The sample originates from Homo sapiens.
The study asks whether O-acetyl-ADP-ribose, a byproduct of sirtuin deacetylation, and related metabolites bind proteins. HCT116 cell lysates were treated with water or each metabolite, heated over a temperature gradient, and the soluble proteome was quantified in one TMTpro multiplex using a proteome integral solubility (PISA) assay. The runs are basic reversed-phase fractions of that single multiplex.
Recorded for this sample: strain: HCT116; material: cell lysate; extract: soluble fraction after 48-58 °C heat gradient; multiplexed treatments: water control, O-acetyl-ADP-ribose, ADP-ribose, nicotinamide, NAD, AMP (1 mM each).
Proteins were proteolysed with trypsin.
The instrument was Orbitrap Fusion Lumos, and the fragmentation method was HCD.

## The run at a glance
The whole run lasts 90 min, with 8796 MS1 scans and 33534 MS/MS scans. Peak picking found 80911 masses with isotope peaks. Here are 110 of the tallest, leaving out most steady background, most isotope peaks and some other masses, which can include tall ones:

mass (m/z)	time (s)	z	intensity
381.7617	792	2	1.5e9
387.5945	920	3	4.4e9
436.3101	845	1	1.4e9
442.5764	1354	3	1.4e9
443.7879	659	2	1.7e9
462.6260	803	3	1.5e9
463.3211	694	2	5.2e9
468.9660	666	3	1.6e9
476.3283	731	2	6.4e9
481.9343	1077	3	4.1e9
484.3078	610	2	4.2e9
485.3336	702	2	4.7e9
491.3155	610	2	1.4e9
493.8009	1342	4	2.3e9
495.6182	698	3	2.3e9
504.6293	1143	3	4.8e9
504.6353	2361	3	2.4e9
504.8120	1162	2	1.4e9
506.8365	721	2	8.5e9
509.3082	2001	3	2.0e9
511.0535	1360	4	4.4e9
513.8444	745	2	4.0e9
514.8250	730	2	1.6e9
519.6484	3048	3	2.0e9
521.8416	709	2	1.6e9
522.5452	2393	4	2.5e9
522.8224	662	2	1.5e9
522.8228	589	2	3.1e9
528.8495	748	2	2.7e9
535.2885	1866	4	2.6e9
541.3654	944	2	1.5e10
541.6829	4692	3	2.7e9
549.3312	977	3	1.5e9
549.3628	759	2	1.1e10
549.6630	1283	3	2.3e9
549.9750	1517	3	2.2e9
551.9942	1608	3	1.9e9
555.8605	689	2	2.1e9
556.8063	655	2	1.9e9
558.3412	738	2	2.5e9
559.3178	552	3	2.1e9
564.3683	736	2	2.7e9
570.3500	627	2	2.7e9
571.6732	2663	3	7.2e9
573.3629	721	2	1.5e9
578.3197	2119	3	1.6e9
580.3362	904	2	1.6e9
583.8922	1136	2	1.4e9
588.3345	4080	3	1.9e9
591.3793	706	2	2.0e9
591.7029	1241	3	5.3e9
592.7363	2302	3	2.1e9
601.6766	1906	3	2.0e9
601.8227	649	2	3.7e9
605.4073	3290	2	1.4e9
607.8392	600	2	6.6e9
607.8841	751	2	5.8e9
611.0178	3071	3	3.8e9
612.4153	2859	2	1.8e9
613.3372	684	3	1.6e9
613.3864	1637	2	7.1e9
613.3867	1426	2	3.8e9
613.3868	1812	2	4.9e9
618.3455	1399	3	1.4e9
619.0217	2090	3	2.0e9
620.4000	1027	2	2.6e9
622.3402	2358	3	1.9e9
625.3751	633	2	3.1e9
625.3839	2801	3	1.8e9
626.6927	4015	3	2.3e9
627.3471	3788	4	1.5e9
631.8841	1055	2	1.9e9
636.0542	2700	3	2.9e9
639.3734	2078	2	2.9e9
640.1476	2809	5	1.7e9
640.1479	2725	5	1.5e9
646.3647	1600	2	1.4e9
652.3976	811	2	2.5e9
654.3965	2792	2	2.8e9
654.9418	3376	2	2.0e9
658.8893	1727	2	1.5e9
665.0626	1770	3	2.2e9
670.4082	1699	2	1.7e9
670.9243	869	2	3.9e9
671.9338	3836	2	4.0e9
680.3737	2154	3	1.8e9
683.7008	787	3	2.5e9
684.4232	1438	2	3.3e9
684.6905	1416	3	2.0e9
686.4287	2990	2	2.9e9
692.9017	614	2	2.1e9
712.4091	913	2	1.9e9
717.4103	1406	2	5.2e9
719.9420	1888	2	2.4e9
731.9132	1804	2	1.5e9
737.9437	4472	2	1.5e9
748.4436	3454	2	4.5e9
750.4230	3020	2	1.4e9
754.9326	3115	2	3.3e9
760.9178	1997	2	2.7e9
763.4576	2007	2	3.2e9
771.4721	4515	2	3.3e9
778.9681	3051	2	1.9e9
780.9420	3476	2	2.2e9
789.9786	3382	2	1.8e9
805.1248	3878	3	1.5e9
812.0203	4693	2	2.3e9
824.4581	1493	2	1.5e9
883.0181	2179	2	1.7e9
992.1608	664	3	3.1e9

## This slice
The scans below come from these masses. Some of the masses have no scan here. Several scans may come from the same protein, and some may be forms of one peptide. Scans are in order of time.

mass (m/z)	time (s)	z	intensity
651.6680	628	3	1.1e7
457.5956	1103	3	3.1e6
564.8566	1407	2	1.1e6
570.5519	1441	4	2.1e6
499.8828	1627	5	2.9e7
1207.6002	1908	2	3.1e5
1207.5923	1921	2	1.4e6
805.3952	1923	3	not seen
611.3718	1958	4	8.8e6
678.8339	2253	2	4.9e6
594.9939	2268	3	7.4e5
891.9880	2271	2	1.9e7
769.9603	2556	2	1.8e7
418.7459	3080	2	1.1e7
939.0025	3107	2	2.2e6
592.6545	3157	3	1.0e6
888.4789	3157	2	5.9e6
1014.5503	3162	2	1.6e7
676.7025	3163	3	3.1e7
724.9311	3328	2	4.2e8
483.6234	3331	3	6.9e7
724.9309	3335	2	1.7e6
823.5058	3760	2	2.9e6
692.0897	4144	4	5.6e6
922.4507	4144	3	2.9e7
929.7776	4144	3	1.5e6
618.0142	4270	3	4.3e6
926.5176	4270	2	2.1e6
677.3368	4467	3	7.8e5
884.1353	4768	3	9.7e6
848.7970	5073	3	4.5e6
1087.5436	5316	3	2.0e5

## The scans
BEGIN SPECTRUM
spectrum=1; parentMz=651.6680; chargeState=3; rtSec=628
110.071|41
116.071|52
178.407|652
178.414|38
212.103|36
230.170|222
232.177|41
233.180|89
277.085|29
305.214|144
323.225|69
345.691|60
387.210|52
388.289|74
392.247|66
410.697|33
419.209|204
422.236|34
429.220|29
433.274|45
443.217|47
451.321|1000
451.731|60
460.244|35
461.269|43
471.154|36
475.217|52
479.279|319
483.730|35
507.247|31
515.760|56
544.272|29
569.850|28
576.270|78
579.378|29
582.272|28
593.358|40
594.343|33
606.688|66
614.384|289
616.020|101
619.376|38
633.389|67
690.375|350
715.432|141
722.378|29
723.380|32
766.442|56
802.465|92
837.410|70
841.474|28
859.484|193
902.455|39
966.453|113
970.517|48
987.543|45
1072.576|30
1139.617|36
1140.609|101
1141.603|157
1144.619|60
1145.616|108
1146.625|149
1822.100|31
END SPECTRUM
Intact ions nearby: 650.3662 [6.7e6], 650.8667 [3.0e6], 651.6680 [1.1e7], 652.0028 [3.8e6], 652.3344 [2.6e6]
Interpretation: [TMTpro]-SSPNM[Oxidation]EQGSTYK[TMTpro]
Estimated confidence: very strong
Also possible: none found
From: Pleckstrin-2 (PLEK2, Q9NYT0)
Fragment annotation: 451.321 y1; 690.375 b4; 479.279 b2; 614.384 y2; 859.484 y5; 305.214 intact tag; 715.432 y3; 966.453 b6; 802.465 y4; 837.410 b5; 392.247 b1; 970.517 y6-NH3; 987.543 y6; 461.269 b2-H2O; 902.455 b6-CH4SO; 212.103 int(PN); 277.085 int(M[Oxidation]E); 841.474 y5-H2O

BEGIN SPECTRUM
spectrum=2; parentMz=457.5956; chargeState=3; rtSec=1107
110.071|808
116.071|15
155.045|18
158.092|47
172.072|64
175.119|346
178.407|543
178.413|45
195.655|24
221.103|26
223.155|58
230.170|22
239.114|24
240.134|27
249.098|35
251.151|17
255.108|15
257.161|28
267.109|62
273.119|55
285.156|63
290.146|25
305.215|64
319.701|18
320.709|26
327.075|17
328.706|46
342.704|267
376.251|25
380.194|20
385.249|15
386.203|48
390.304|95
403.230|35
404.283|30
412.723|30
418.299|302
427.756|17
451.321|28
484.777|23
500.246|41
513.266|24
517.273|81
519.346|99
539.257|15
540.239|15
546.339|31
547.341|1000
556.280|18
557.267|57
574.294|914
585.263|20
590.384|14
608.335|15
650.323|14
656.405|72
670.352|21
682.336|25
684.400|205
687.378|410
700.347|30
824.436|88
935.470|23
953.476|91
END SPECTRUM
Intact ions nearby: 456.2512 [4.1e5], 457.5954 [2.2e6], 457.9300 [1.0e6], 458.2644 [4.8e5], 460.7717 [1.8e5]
Interpretation: [TMTpro]-IEHIGNLDR
Estimated confidence: very strong
Also possible: none found
From: Clathrin heavy chain 1 (CLTC, Q00610) (or a close relative)
Fragment annotation: 547.341 b2; 574.294 y5; 110.071 imm. H; 687.378 y6; 175.119 y1; 418.299 b1; 342.704 b3++; 684.400 b3; 519.346 a2; 390.304 a1; 953.476 y8; 824.436 y7; 517.273 y4; 656.405 a3; 305.215 intact tag; 172.072 int(GN); 285.156 int(IGN); 267.109 int(EH); 223.155 int(HI-CO); 557.267 y5-NH3; 273.119 y2-NH3; 386.203 y3-NH3; 158.092 y1-NH3; 500.246 y4-NH3; 403.230 y3; 249.098 int(EH-H2O); 412.723 y7++; 290.146 y2; 239.114 int(EH-CO); 484.777 b6++; 935.470 y8-H2O; 670.352 y6-NH3; 380.194 int(EHI); 556.280 y5-H2O; 427.756 b5++; 251.151 int(HI)

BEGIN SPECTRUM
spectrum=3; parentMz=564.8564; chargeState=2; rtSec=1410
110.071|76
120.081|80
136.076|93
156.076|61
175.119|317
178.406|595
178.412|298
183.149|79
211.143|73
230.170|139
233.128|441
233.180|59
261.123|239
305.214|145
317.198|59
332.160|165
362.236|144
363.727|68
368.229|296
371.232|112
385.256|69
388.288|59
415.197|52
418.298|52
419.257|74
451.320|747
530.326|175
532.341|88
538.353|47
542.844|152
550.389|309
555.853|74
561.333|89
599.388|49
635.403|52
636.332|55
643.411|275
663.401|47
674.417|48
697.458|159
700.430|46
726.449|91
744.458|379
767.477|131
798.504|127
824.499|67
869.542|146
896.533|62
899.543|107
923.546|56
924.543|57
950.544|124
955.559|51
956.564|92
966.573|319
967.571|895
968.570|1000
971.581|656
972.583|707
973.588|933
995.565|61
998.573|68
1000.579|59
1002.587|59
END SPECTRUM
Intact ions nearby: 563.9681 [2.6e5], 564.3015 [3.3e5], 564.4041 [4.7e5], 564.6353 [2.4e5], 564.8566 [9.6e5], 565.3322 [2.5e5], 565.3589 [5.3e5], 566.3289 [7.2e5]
Interpretation: [TMTpro]-GPALTPIR
Estimated confidence: strong
Also possible: none found
From: Lipolysis-stimulated lipoprotein receptor (LSR, Q86X29)
Fragment annotation: 744.458 b5; 175.119 y1; 368.229 y3-NH3; 643.411 b4; 530.326 b3; 305.214 intact tag; 362.236 b1; 767.477 y7; 726.449 b5-H2O; 555.853 precursor-H2O++; 385.256 y3; 599.388 y5

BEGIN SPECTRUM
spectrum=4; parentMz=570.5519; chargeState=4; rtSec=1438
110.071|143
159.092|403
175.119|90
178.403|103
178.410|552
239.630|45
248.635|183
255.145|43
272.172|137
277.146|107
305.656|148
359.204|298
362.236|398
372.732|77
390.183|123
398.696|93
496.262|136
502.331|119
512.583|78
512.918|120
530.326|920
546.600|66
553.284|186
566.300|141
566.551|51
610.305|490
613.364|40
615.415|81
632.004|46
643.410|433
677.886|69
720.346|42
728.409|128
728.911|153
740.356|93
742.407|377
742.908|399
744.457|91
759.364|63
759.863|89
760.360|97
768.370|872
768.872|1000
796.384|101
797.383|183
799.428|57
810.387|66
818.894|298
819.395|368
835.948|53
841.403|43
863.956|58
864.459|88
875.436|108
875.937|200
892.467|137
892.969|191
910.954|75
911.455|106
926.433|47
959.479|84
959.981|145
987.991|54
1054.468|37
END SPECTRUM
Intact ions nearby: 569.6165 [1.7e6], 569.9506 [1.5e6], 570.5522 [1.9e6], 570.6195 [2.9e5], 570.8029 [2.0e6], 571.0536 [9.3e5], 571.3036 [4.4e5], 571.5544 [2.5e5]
Relative to scan 3, this peptide measures about 1150.48 Da heavier. Shared peaks include scan 3's b1, b3, b4, b5 and y1.
Interpretation: [TMTpro]-GPALTPIRDEEWGGHSPR
Estimated confidence: very strong
Also possible: none found
From: Lipolysis-stimulated lipoprotein receptor (LSR, Q86X29)
Fragment annotation: 768.872 y13++ 13C; 530.326 b3; 768.370 y13++; 610.305 y6; 643.410 b4; 159.092 imm. W; 742.908 b11++ 13C; 362.236 b1; 742.407 b11++; 819.395 y14++ 13C; 818.894 y14++; 359.204 y3; 875.937 y15++ 13C; 892.969 b14++ 13C; 553.284 y5; 248.635 y4++; 305.656 y6++; 959.981 y17++ 13C; 110.071 imm. H; 566.300 precursor-NH3++++; 892.467 b14++; 272.172 y2; 496.262 y4; 390.183 y7-NH3++; 512.918 y13+++ 13C; 502.331 a3; 875.436 y15++; 277.146 y5++; 911.455 y16++ 13C; 796.384 y7; 760.360 y13-NH3++ 13C; 398.696 y7++; 740.356 int(PIRDEE); 744.457 b5; 175.119 y1; 759.863 y13-NH3++; 864.459 b13++ 13C; 959.479 y17++; 615.415 a4; 512.583 y13+++; 910.954 y16++; 677.886 b10++; 810.387 y14-NH3++; 759.364 y13-H2O++; 863.956 b13++; 566.551 precursor-NH3++++ 13C; 239.630 y4-H2O++; 255.145 y2-NH3; 613.364 b9++; 1054.468 y9

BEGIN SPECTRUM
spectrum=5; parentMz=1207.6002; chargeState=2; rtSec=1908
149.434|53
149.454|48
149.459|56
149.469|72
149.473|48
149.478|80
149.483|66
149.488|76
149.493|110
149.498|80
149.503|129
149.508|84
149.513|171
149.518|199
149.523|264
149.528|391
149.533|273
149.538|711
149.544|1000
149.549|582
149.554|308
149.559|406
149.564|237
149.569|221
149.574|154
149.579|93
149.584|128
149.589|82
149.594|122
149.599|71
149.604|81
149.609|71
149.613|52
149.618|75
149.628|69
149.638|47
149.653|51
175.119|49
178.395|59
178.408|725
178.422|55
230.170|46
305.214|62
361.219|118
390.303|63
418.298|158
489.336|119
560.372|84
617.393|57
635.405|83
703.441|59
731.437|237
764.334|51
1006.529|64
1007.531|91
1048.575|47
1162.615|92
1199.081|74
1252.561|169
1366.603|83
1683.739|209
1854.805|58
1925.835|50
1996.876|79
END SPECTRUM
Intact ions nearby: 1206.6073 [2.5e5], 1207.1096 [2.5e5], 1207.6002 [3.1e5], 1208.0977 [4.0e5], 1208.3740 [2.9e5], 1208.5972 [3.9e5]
Interpretation: [TMTpro]-LAAGNPGYNPYVEC[Carbamidomethyl]QDSVR
Estimated confidence: strong
Also possible: none found
From: Lipolysis-stimulated lipoprotein receptor (LSR, Q86X29)
Fragment annotation: 731.437 b5; 1683.739 y14; 1252.561 y10; 418.298 b1; 489.336 b2; 361.219 y3; 1162.615 b9; 560.372 b3; 1366.603 y11; 1996.876 y18; 1199.081 precursor-NH3++; 390.303 a1; 305.214 intact tag; 703.441 a5; 1854.805 y16; 617.393 b4; 764.334 y6; 1925.835 y17; 175.119 y1; 1048.575 b8

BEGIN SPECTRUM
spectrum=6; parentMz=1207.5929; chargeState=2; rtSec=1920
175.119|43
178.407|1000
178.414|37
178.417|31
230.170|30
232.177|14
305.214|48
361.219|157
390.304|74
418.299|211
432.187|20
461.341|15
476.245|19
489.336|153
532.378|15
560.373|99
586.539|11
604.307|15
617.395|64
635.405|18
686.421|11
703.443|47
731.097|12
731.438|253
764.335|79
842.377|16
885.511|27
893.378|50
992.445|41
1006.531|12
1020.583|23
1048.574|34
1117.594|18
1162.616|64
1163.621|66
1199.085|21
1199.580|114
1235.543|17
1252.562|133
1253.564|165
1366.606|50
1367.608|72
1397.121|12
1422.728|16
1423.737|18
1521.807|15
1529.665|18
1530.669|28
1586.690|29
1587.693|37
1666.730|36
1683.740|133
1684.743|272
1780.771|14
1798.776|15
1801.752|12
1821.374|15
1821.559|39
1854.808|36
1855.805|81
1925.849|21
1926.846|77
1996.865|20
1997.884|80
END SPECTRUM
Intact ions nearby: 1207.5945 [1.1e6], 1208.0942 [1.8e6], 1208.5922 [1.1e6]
The same precursor as scan 5 and at about the same time. Recurring here: scan 5's y3, y6, y10, y11, y14, y16, y17 and y18.
Interpretation: [TMTpro]-LAAGNPGYNPYVEC[Carbamidomethyl]QDSVR
Estimated confidence: very strong
Also possible: none found
From: Lipolysis-stimulated lipoprotein receptor (LSR, Q86X29)
Fragment annotation: 731.438 b5; 418.299 b1; 1253.564 y10 13C; 361.219 y3; 489.336 b2; 1252.562 y10; 1683.740 y14; 560.373 b3; 764.335 y6; 390.304 a1; 1367.608 y11 13C; 1163.621 b9 13C; 1162.616 b9; 617.395 b4; 893.378 y7; 1366.606 y11; 305.214 intact tag; 703.443 a5; 175.119 y1; 992.445 y8; 1587.693 y13 13C; 1854.808 y16; 1666.730 y14-NH3; 1048.574 b8; 1586.690 y13; 1530.669 y12 13C; 885.511 b7; 1020.583 a8; 1199.085 precursor-NH3++; 1925.849 y17; 432.187 int(NPGY); 1996.865 y18; 476.245 y4; 1529.665 y12; 1423.737 b11 13C; 1235.543 y10-NH3; 1422.728 b11; 842.377 y14++; 604.307 y5; 461.341 a2; 1521.807 b12; 532.378 a3; 1780.771 y15-NH3

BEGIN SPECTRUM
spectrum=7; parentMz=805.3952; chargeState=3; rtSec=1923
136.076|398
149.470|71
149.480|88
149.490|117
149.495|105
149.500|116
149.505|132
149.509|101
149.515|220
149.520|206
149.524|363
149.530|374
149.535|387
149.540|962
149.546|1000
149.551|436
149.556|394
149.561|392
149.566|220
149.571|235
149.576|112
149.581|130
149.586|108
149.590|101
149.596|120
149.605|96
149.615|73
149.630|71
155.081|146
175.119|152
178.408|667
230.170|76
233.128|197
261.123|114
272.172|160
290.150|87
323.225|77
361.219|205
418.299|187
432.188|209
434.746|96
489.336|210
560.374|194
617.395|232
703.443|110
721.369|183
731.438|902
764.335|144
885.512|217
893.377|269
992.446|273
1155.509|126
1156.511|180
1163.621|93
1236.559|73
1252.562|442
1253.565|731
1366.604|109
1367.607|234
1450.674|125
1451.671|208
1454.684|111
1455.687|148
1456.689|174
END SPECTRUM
The same neutral mass as scan 6, in a different charge state and at about the same time. The peaks in common include that scan's b7, y1, y3, y6, y7, y8, y10 and y11.
Interpretation: [TMTpro]-LAAGNPGYNPYVEC[Carbamidomethyl]QDSVR
Estimated confidence: very strong
Also possible: none found
From: Lipolysis-stimulated lipoprotein receptor (LSR, Q86X29)
Fragment annotation: 731.438 b5; 1252.562 y10; 136.076 imm. Y; 992.446 y8; 893.377 y7; 617.395 b4; 885.512 b7; 489.336 b2; 432.188 int(NPGY); 361.219 y3; 560.374 b3; 418.299 b1; 1156.511 y9 13C; 175.119 y1; 764.335 y6; 1155.509 y9; 703.443 a5; 1366.604 y11

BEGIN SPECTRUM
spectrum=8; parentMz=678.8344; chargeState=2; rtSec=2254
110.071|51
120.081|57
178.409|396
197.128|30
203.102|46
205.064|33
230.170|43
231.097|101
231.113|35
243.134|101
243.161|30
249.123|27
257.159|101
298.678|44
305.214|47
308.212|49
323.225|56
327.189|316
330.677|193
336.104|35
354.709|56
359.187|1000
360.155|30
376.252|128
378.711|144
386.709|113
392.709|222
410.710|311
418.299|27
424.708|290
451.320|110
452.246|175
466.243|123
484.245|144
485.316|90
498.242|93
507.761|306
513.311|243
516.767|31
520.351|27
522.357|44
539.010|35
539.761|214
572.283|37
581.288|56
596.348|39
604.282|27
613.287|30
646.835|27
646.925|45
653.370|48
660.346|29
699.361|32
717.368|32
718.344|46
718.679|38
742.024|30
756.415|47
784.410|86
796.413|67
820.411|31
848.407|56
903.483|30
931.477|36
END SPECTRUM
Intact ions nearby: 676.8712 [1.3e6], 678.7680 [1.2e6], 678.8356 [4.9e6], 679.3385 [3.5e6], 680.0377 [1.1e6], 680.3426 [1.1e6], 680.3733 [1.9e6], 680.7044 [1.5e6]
Interpretation: [TMTpro]-AHM[Oxidation]GMFTEL
Estimated confidence: very strong
Also possible: none found
From: Clathrin heavy chain 1 (CLTC, Q00610) (or a close relative)
Fragment annotation: 359.187 b4++; 424.708 b5++; 513.311 b2; 539.761 b7-H2O++; 376.252 b1; 243.134 y2-H2O; 498.242 b6++; 485.316 a2; 784.410 b5-CH4SO; 120.081 imm. F; 848.407 b5; 110.071 imm. H; 653.370 b4-CH4SO; 305.214 intact tag; 596.348 b3-CH4SO; 931.477 b6-CH4SO; 336.104 int(M[Oxidation]GM); 699.361 b4-H2O; 717.368 b4; 820.411 a5; 613.287 b8++; 660.346 b3; 646.835 precursor-CH4SO++; 604.282 b8-H2O++

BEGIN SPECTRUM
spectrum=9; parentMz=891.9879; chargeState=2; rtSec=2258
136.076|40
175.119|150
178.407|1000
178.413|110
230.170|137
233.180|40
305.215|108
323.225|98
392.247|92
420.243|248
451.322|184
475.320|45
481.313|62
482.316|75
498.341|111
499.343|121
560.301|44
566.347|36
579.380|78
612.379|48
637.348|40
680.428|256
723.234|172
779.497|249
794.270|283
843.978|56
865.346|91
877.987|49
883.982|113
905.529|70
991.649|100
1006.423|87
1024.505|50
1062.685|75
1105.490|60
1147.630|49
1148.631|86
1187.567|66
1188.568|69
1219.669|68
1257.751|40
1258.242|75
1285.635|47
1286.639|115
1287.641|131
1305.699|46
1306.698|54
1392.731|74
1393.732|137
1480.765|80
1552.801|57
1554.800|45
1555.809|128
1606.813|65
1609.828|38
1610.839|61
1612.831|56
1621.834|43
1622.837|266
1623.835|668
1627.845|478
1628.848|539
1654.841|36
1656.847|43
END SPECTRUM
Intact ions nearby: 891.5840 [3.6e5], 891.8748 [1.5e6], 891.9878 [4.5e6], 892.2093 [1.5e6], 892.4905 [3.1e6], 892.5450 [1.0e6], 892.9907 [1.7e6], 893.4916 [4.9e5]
Interpretation: [TMTpro]-SSSAGGQGSYVPLLR
Estimated confidence: strong
Also possible: none found
From: Lipolysis-stimulated lipoprotein receptor (LSR, Q86X29)
Fragment annotation: 175.119 y1; 498.341 y4; 305.215 intact tag; 392.247 b1; 481.313 y4-NH3; 1285.635 b11; 637.348 b4; 136.076 imm. Y

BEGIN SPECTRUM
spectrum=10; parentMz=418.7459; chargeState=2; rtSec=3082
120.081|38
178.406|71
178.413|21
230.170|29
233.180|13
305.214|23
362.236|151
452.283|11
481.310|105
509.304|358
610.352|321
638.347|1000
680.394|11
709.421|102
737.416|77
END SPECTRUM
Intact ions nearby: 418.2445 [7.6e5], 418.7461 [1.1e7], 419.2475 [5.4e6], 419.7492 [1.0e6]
Interpretation: unknown

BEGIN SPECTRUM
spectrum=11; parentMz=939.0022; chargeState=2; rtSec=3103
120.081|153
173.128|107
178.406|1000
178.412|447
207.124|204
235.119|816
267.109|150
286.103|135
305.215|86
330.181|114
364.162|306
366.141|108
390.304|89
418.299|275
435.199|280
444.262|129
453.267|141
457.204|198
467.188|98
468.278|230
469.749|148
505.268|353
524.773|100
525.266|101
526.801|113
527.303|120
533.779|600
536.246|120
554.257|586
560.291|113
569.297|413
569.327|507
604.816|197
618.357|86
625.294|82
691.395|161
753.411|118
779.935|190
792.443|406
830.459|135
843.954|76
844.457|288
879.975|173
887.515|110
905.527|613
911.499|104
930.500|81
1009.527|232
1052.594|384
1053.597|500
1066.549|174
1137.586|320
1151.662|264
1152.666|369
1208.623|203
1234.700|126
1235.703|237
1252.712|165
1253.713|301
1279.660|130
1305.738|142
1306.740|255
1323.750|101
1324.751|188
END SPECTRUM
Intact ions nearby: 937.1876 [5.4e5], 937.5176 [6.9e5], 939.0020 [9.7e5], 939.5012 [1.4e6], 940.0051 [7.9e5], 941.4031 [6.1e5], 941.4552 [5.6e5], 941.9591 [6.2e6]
Interpretation: [TMTpro]-ISGETIFVTAPHEAT
Estimated confidence: very strong
Also possible: none found
From: Clathrin heavy chain 1 (CLTC, Q00610)
Fragment annotation: 905.527 b6; 554.257 y5; 1053.597 b7 13C; 792.443 b5; 1052.594 b7; 1152.666 b8 13C; 364.162 int(PHE); 435.199 int(APHE); 418.299 b1; 1151.662 b8; 457.204 y4; 1252.712 b9; 691.395 b4; 120.081 imm. F; 1305.738 b10-H2O; 1234.700 b9-H2O; 536.246 y5-H2O; 887.515 b6-H2O; 1323.750 b10; 390.304 a1; 305.215 intact tag; 625.294 y6; 843.954 b13++

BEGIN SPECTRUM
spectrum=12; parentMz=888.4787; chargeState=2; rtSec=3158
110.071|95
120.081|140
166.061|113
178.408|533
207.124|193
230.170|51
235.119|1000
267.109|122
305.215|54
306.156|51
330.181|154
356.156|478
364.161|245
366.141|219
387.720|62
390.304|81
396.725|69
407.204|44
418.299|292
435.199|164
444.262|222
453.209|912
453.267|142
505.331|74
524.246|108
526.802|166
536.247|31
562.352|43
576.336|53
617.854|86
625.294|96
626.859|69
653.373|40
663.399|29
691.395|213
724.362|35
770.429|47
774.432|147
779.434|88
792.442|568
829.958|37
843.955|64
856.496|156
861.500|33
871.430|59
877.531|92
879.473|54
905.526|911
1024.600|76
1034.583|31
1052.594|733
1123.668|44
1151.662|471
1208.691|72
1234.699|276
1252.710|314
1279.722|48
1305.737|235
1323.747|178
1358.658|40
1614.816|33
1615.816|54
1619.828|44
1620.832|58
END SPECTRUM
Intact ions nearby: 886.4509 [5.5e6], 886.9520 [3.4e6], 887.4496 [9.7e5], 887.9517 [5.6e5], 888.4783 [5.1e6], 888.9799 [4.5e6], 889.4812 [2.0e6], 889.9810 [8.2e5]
Compared with scan 11, this peptide measures about 101.05 Da lighter. Shared peaks include that scan's b4, b5, b6, b7, b8, b9, b10 and b13++. Shifted by that mass: scan 11's y4 to 356.156 (y3 here), y5 to 453.209 (y4 here), y6 to 524.246 (y5 here).
Interpretation: [TMTpro]-ISGETIFVTAPHEA
Estimated confidence: very strong
Also possible: none found
From: Clathrin heavy chain 1 (CLTC, Q00610)
Fragment annotation: 235.119 int(PH); 453.209 y4; 905.526 b6; 1052.594 b7; 792.442 b5; 356.156 y3; 1151.662 b8; 1252.710 b9; 418.299 b1; 1234.699 b9-H2O; 364.161 int(PHE); 1305.737 b10-H2O; 691.395 b4; 207.124 int(PH-CO); 1323.747 b10; 435.199 y4-H2O; 774.432 b5-H2O; 120.081 imm. F; 267.109 int(HE); 524.246 y5; 625.294 y6; 110.071 imm. H; 877.531 a6; 779.434 b12++; 390.304 a1; 1024.600 a7; 505.331 b2; 843.955 b13++; 871.430 y8; 879.473 precursor-H2O++; 305.215 intact tag; 306.156 int(APH); 770.429 b12-H2O++; 407.204 int(TAPH); 1123.668 a8; 562.352 b3; 1358.658 y13; 724.362 y7; 1034.583 b7-H2O; 663.399 a4

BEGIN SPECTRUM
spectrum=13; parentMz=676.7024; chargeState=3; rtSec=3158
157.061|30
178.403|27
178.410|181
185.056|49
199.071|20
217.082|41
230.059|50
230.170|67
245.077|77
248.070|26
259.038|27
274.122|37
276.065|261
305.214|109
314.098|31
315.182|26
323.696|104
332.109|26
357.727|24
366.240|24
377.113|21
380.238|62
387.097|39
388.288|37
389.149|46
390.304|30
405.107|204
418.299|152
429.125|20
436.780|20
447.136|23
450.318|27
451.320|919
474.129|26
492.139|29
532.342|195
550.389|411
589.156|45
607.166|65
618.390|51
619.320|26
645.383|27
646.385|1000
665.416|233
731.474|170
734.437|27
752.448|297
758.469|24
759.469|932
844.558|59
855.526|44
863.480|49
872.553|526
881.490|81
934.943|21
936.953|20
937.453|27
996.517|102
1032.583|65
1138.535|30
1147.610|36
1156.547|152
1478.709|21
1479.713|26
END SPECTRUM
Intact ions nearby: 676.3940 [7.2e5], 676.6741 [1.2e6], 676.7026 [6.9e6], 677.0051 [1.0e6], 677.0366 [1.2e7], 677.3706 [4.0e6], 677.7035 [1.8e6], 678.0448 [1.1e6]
Interpretation: [TMTpro]-LNNLIC[Carbamidomethyl]DESDVK[TMTpro]
Estimated confidence: very strong
Also possible: none found
From: Elongator complex protein 4 (ELP4, Q96EB1)
Fragment annotation: 646.385 b3; 759.469 b4; 451.320 y1; 872.553 b5; 550.389 y2; 752.448 y4; 276.065 int(C[Carbamidomethyl]D); 665.416 y3; 405.107 int(C[Carbamidomethyl]DE); 532.342 b2; 731.474 a4; 1156.547 y7; 418.299 b1; 305.214 intact tag; 996.517 y6; 881.490 y5; 245.077 int(DE); 1032.583 b6; 844.558 a5; 618.390 a3; 863.480 y5-H2O; 389.149 int(IC[Carbamidomethyl]D); 855.526 b5-NH3; 217.082 int(ES); 387.097 int(C[Carbamidomethyl]DE-H2O); 274.122 int(IC[Carbamidomethyl]); 1147.610 b7; 314.098 int(DES-H2O); 1138.535 y7-H2O; 390.304 a1; 492.139 int(C[Carbamidomethyl]DES); 734.437 y4-H2O; 1479.713 b10 13C; 248.070 int(C[Carbamidomethyl]D-CO); 332.109 int(DES); 447.136 int(DESD); 1478.709 b10; 199.071 int(ES-H2O)

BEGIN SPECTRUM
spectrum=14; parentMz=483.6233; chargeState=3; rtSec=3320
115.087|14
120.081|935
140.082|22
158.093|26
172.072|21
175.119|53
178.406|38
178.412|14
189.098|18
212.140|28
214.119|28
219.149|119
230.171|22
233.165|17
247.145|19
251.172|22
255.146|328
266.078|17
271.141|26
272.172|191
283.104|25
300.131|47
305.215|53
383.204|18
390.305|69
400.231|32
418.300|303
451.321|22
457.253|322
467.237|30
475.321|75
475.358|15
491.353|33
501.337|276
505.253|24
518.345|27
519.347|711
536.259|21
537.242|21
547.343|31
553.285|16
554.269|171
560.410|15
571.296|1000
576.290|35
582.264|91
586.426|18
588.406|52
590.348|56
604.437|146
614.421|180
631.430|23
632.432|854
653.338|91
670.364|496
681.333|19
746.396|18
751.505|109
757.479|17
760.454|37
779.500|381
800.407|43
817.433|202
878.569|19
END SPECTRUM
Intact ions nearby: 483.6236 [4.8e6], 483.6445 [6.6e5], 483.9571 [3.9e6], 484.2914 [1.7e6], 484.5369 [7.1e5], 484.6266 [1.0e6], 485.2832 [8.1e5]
Interpretation: [TMTpro]-LTLFVNGQPR
Estimated confidence: very strong
Also possible: none found
From: Protein TFG (TFG, Q92734)
Fragment annotation: 571.296 y5; 120.081 imm. F; 632.432 b3; 519.347 b2; 670.364 y6; 779.500 b4; 255.146 y2-NH3; 457.253 y4; 418.300 b1; 501.337 b2-H2O; 817.433 y7; 272.172 y2; 614.421 b3-H2O; 554.269 y5-NH3; 604.437 a3; 219.149 int(FV-CO); 751.505 a4; 653.338 y6-NH3; 390.305 a1; 175.119 y1; 305.215 intact tag; 300.131 int(NGQ); 800.407 y7-NH3; 491.353 a2; 400.231 y3; 214.119 int(VN); 271.141 int(VNG); 158.093 y1-NH3; 172.072 int(NG); 878.569 b5; 247.145 int(FV); 383.204 y3-NH3

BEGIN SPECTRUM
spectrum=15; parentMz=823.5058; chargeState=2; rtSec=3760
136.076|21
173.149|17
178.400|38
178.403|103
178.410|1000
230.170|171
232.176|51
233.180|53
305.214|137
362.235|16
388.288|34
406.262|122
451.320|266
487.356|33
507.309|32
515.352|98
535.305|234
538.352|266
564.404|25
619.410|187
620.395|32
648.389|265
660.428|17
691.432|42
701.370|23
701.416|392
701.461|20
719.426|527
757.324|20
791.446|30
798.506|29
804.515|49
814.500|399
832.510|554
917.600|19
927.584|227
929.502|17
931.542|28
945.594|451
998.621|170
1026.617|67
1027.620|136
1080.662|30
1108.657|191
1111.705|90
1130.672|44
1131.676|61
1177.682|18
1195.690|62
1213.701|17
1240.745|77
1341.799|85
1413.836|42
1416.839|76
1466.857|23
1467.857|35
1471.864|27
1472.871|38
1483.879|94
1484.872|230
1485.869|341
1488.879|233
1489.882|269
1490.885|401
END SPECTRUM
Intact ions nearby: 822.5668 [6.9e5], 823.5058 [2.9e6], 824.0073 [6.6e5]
Interpretation: [TMTpro]-TELAILYSK[TMTpro]
Estimated confidence: very strong
Also possible: none found
From: Clathrin heavy chain 1 (CLTC, Q00610) (or a close relative)
Fragment annotation: 832.510 b5; 719.426 b4; 945.594 b6; 814.500 y4; 701.416 y3; 451.320 y1; 538.352 y2; 648.389 b3; 535.305 b2; 927.584 y5; 1108.657 b7; 998.621 y6; 305.214 intact tag; 406.262 b1; 1111.705 y7; 1240.745 y8; 1195.690 b8; 804.515 a5; 691.432 a4; 620.395 a3; 507.309 a2; 1080.662 a7; 136.076 imm. Y; 917.600 a6; 1177.682 b8-H2O

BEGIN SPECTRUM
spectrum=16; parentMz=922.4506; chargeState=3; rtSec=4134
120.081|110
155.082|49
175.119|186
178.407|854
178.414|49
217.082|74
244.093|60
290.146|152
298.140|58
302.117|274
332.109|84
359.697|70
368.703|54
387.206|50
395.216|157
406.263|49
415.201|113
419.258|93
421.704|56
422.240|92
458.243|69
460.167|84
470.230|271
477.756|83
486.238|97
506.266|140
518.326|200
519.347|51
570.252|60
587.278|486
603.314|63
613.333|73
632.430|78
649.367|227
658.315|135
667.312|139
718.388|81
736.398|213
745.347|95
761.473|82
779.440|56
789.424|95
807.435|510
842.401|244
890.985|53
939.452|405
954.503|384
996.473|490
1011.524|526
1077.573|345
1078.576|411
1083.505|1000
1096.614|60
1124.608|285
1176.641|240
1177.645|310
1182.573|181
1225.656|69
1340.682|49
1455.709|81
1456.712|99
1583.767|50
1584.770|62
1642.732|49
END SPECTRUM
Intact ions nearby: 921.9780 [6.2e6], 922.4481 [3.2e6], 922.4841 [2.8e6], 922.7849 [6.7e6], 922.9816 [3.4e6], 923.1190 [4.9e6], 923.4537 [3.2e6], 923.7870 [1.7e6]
Interpretation: [TMTpro]-NVMSAFGLTDDQVSGPPSAPAEDR
Estimated confidence: very strong
Also possible: none found
From: Protein TFG (TFG, Q92734)
Fragment annotation: 1083.505 y11; 1011.524 b7; 807.435 b5; 996.473 y10; 587.278 y5; 939.452 y9; 954.503 b6; 1124.608 b8; 470.230 y9++; 842.401 y8; 649.367 b3; 736.398 b4; 518.326 b2; 175.119 y1; 1182.573 y12; 290.146 y2; 658.315 y6; 120.081 imm. F; 1456.712 b11 13C; 789.424 b5-H2O; 745.347 y7; 419.258 b1; 332.109 int(TDD); 460.167 int(TDDQ); 1455.709 b11; 718.388 b4-H2O; 217.082 int(TD); 1225.656 b9; 1584.770 b12 13C; 570.252 y5-NH3; 1096.614 a8; 244.093 int(DQ); 298.140 int(PAE); 421.704 y8++; 779.440 a5; 1583.767 b12; 1340.682 b10; 155.082 int(GP)

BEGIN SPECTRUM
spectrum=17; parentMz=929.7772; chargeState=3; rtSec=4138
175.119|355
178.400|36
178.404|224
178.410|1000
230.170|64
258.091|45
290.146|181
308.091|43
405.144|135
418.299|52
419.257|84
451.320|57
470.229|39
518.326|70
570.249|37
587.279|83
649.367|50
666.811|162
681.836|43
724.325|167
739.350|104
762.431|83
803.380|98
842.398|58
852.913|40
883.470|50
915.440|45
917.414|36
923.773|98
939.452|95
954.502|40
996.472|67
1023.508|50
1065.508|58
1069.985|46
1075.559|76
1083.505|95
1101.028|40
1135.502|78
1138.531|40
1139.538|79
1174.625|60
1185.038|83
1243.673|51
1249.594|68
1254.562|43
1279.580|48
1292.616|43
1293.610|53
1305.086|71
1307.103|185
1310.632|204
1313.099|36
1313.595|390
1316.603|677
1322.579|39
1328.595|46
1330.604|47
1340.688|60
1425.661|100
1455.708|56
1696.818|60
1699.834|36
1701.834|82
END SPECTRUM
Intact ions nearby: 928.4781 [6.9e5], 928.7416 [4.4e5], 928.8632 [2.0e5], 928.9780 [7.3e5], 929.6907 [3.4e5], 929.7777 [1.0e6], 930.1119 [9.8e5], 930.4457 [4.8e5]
Against scan 16, the neutral mass is about 21.98 Da heavier. Shared peaks include scan 16's y1, y2, y5, y8, y9, y9++, y10 and y11.
Interpretation: [TMTpro]-NVMSAFGLTDDQVSGPPSAPAEDR and a sodium ion in place of a proton (+21.982 Da), position not fixed by the fragments
Estimated confidence: strong
Also possible: none found
From: Protein TFG (TFG, Q92734)
Fragment annotation: 175.119 y1; 1310.632 y13; 290.146 y2; 724.325 y14++; 923.773 precursor-H2O+++; 939.452 y9; 1083.505 y11; 419.257 b1; 587.279 y5; 1185.038 y23++; 1135.502 y22++; 518.326 b2; 996.472 y10; 1340.688 b10; 842.398 y8; 1293.610 y13-NH3; 649.367 b3; 1069.985 y21++; 1292.616 y13-H2O; 954.502 b6; 470.229 y9++; 570.249 y5-NH3; 917.414 y18++

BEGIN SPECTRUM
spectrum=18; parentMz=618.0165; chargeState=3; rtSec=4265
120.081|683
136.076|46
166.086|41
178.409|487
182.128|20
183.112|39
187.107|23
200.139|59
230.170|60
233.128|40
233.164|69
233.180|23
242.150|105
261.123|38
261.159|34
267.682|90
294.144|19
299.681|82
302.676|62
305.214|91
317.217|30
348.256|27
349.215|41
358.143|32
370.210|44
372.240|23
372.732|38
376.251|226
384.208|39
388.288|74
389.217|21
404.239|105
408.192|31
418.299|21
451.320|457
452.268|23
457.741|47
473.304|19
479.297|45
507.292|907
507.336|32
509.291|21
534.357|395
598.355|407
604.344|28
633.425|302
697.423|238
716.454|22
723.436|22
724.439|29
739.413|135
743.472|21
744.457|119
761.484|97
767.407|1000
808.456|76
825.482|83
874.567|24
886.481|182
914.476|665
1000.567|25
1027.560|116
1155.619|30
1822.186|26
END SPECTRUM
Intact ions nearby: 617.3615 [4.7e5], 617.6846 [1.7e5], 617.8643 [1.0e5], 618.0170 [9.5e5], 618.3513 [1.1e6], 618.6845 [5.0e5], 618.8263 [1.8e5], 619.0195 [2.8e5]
Interpretation: [TMTpro]-AMPYFIQVM[Oxidation]K[TMTpro]
Estimated confidence: very strong
Also possible: none found
From: Clathrin heavy chain 1 (CLTC, Q00610)
Fragment annotation: 767.407 b4; 507.292 b2; 120.081 imm. F; 914.476 b5; 451.320 y1; 598.355 y2; 534.357 y2-CH4SO; 633.425 y3-CH4SO; 697.423 y3; 376.251 b1; 886.481 a5; 739.413 a4; 1027.560 b6; 242.150 int(IQ); 761.484 y4-CH4SO; 305.214 intact tag; 267.682 y2-CH4SO++; 825.482 y4; 299.681 y2++; 808.456 y4-NH3; 233.164 int(FI-CO); 136.076 imm. Y; 479.297 a2; 349.215 y3++; 233.128 int(PY-CO); 261.123 int(PY); 261.159 int(FI); 408.192 int(PYF); 1155.619 b7; 317.217 y3-CH4SO++; 604.344 b3; 348.256 a1; 874.567 y5-CH4SO; 389.217 int(FIQ)

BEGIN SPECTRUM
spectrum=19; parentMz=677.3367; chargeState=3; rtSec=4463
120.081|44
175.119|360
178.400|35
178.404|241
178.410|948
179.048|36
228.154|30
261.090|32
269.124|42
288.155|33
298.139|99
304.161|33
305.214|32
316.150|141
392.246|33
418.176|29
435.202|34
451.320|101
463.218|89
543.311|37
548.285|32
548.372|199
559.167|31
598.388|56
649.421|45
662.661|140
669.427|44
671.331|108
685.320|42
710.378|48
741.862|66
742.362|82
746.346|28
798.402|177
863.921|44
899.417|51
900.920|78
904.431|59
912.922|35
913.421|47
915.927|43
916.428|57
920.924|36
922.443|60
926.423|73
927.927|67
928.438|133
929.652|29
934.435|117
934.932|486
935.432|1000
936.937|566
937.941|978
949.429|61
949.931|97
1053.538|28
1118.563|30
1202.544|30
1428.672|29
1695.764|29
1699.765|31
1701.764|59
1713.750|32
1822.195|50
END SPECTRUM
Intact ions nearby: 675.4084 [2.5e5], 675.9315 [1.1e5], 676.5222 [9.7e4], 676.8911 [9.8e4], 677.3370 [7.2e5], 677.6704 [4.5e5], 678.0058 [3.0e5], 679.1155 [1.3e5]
Interpretation: not identified

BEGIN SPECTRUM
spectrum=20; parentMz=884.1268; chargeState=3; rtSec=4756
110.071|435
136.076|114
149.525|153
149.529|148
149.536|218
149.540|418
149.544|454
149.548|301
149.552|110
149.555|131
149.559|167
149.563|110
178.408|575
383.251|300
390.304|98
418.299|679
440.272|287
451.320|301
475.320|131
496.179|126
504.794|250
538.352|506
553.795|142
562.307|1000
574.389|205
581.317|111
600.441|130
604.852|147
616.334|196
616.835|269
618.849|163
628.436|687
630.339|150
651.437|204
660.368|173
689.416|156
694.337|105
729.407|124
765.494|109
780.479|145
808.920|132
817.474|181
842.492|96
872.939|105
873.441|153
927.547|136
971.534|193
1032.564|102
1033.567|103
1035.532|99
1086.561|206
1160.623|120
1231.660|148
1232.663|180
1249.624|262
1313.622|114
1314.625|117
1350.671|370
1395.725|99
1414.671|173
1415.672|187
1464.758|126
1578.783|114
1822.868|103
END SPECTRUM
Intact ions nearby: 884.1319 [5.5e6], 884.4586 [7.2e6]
Interpretation: [TMTpro]-IPIHNEDITYDELVLMM[Oxidation]QR
Estimated confidence: moderate
Also possible: [TMTpro]-IPIHNEDITYDELVLM[Oxidation]MQR - very weak
The doubt is over which residue is modified.
From: Protein TFG (TFG, Q92734)
Fragment annotation, assuming the first: 562.307 b7++; 628.436 b3; 418.299 b1; 110.071 imm. H; 1350.671 y11-CH4SO; 383.251 b4++; 440.272 b5++; 1249.624 y10-CH4SO; 504.794 b6++; 1086.561 y9-CH4SO; 971.534 y8-CH4SO; 1415.672 y11 13C; 1414.671 y11; 660.368 b9-H2O++; 618.849 b8++; 873.441 b12++ 13C; 630.339 y5-CH4SO; 553.795 b7-NH3++; 600.441 a3; 496.179 int(HNED); 729.407 y6-CH4SO; 1314.625 y10 13C; 1313.622 y10; 136.076 imm. Y; 1578.783 y13-CH4SO; 765.494 b4; 872.939 b12++; 694.337 y5; 1035.532 y8; 390.304 a1; 842.492 y7-CH4SO
Probably co-isolated: [TMTpro]-GIVDQSQQAYQEAFEISK[TMTpro] [z=3] - 451.320 y1; 475.320 b2; 538.352 y2; 574.389 b3; 651.437 y3; 689.416 b4; 780.479 y4; 817.474 b5; 927.547 y5; 1032.564 b7; 1160.623 b8; 1231.660 b9

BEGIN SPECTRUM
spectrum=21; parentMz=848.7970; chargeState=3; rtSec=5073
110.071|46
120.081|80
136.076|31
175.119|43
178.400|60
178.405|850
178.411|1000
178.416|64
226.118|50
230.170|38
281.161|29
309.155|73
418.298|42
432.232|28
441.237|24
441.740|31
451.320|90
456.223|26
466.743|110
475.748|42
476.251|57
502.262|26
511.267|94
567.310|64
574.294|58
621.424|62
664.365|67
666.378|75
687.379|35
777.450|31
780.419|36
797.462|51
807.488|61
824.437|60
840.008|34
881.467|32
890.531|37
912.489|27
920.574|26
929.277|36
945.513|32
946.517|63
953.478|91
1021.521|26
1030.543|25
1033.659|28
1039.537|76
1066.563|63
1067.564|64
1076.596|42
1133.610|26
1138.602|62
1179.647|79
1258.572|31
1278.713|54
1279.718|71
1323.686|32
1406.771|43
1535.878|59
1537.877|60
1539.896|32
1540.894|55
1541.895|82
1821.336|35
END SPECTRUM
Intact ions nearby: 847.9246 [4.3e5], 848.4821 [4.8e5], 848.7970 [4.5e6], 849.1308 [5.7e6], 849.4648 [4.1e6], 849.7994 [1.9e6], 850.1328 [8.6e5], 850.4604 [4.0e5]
Relative to scan 2, this peptide measures about 1173.60 Da heavier. Shared peaks include scan 2's y1, y5, y6, y7 and y8.
Interpretation: [TMTpro]-FDVNTSAVQVLIEHIGNLDR
Estimated confidence: very strong
Also possible: none found
From: Clathrin heavy chain 1 (CLTC, Q00610)
Fragment annotation: 953.478 y8; 120.081 imm. F; 1179.647 y10; 1039.537 b7; 666.378 b3; 1279.718 y11 13C; 1067.564 y9 13C; 567.310 b2; 1066.563 y9; 1138.602 b8; 824.437 y7; 574.294 y5; 1278.713 y11; 110.071 imm. H; 1406.771 y12; 175.119 y1; 780.419 b4; 687.379 y6; 881.467 b5; 1021.521 b7-H2O

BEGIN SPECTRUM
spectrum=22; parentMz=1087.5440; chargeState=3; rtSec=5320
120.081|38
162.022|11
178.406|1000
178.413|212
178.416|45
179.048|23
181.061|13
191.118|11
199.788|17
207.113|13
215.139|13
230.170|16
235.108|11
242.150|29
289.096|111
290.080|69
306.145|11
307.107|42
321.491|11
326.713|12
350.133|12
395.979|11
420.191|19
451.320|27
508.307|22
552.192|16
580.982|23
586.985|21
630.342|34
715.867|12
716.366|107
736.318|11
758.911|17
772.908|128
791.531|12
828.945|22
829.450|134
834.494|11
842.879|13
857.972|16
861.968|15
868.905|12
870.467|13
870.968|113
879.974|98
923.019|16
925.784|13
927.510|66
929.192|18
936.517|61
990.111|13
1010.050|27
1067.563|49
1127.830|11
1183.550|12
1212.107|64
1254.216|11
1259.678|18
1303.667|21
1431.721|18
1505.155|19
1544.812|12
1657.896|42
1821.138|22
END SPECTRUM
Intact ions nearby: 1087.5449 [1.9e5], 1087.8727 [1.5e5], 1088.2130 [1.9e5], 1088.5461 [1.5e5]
Interpretation: [TMTpro]-YK[TMTpro]DEDGDLITIFDSSDLSFAIQC[Carbamidomethyl]
Estimated confidence: very strong
Also possible: none found
From: Protein TFG (TFG, Q92734)
Fragment annotation: 829.450 b9++; 772.908 b8++; 870.968 b10-H2O++; 289.096 y2-H2O; 716.366 b7++; 879.974 b10++; 290.080 y2-NH3; 927.510 b11-H2O++; 1212.107 b16++; 936.517 b11++; 1067.563 b13++; 1657.896 b9; 307.107 y2; 120.081 imm. F; 630.342 b5++; 1010.050 b12++; 179.048 y1; 508.307 b3++; 420.191 y3; 1431.721 b7; 1259.678 b5; 1544.812 b8; 350.133 int(FDS); 306.145 int(SFA)

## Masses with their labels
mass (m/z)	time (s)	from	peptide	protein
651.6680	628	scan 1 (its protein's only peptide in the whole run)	[TMTpro]-SSPNM[Oxidation]EQGSTYK[TMTpro]	PLEK2 (rests on one peptide)
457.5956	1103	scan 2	[TMTpro]-IEHIGNLDR	CLTC (or a close relative)
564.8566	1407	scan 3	[TMTpro]-GPALTPIR	LSR
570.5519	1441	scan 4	[TMTpro]-GPALTPIRDEEWGGHSPR	LSR
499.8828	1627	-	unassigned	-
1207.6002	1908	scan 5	[TMTpro]-LAAGNPGYNPYVEC[Carbamidomethyl]QDSVR	LSR
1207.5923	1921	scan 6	[TMTpro]-LAAGNPGYNPYVEC[Carbamidomethyl]QDSVR	LSR
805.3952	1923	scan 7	[TMTpro]-LAAGNPGYNPYVEC[Carbamidomethyl]QDSVR	LSR
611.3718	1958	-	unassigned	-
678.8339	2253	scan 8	[TMTpro]-AHM[Oxidation]GMFTEL	CLTC (or a close relative)
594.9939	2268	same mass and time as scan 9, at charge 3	[TMTpro]-SSSAGGQGSYVPLLR	LSR
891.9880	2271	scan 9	[TMTpro]-SSSAGGQGSYVPLLR	LSR
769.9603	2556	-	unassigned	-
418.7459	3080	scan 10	unassigned	-
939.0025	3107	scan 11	[TMTpro]-ISGETIFVTAPHEAT	CLTC
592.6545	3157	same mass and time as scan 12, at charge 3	[TMTpro]-ISGETIFVTAPHEA	CLTC
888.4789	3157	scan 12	[TMTpro]-ISGETIFVTAPHEA	CLTC
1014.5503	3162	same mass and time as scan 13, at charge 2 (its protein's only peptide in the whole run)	[TMTpro]-LNNLIC[Carbamidomethyl]DESDVK[TMTpro]	ELP4 (rests on one peptide)
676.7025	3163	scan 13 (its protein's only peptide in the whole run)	[TMTpro]-LNNLIC[Carbamidomethyl]DESDVK[TMTpro]	ELP4 (rests on one peptide)
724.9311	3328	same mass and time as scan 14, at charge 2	[TMTpro]-LTLFVNGQPR	TFG
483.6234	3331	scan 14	[TMTpro]-LTLFVNGQPR	TFG
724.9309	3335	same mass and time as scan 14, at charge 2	[TMTpro]-LTLFVNGQPR	TFG
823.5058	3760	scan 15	[TMTpro]-TELAILYSK[TMTpro]	CLTC (or a close relative)
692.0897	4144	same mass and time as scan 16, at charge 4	[TMTpro]-NVMSAFGLTDDQVSGPPSAPAEDR	TFG
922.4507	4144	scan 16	[TMTpro]-NVMSAFGLTDDQVSGPPSAPAEDR	TFG
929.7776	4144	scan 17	[TMTpro]-NVMSAFGLTDDQVSGPPSAPAEDR with a sodium ion in place of a proton (+21.982 Da) (unlocalised)	TFG
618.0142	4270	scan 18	[TMTpro]-AMPYFIQVM[Oxidation]K[TMTpro]	CLTC
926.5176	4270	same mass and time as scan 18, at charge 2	[TMTpro]-AMPYFIQVM[Oxidation]K[TMTpro]	CLTC
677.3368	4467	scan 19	unassigned	-
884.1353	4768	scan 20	[TMTpro]-IPIHNEDITYDELVLMM[Oxidation]QR (site uncertain)	TFG
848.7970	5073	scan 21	[TMTpro]-FDVNTSAVQVLIEHIGNLDR	CLTC
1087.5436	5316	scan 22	[TMTpro]-YK[TMTpro]DEDGDLITIFDSSDLSFAIQC[Carbamidomethyl]	TFG

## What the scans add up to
- Scans 2, 8, 11, 12, 15, 18 and 21: 7 peptides of Clathrin heavy chain 1 (CLTC, Q00610). These scans cover residues 298-312, 1075-1094, 1312-1326 and 1595-1604 of its 1675 residues. 3 of the peptides could also come from a close relative.
- Scans 3, 4, 5, 6, 7 and 9: 4 peptides of Lipolysis-stimulated lipoprotein receptor (LSR, Q86X29). These scans cover residues 153-171, 363-377 and 449-466 of its 649 residues.
- Scans 14, 16, 17, 20 and 22: 4 peptides of Protein TFG (TFG, Q92734). These scans cover residues 24-42, 58-80, 86-95 and 180-203 of its 400 residues.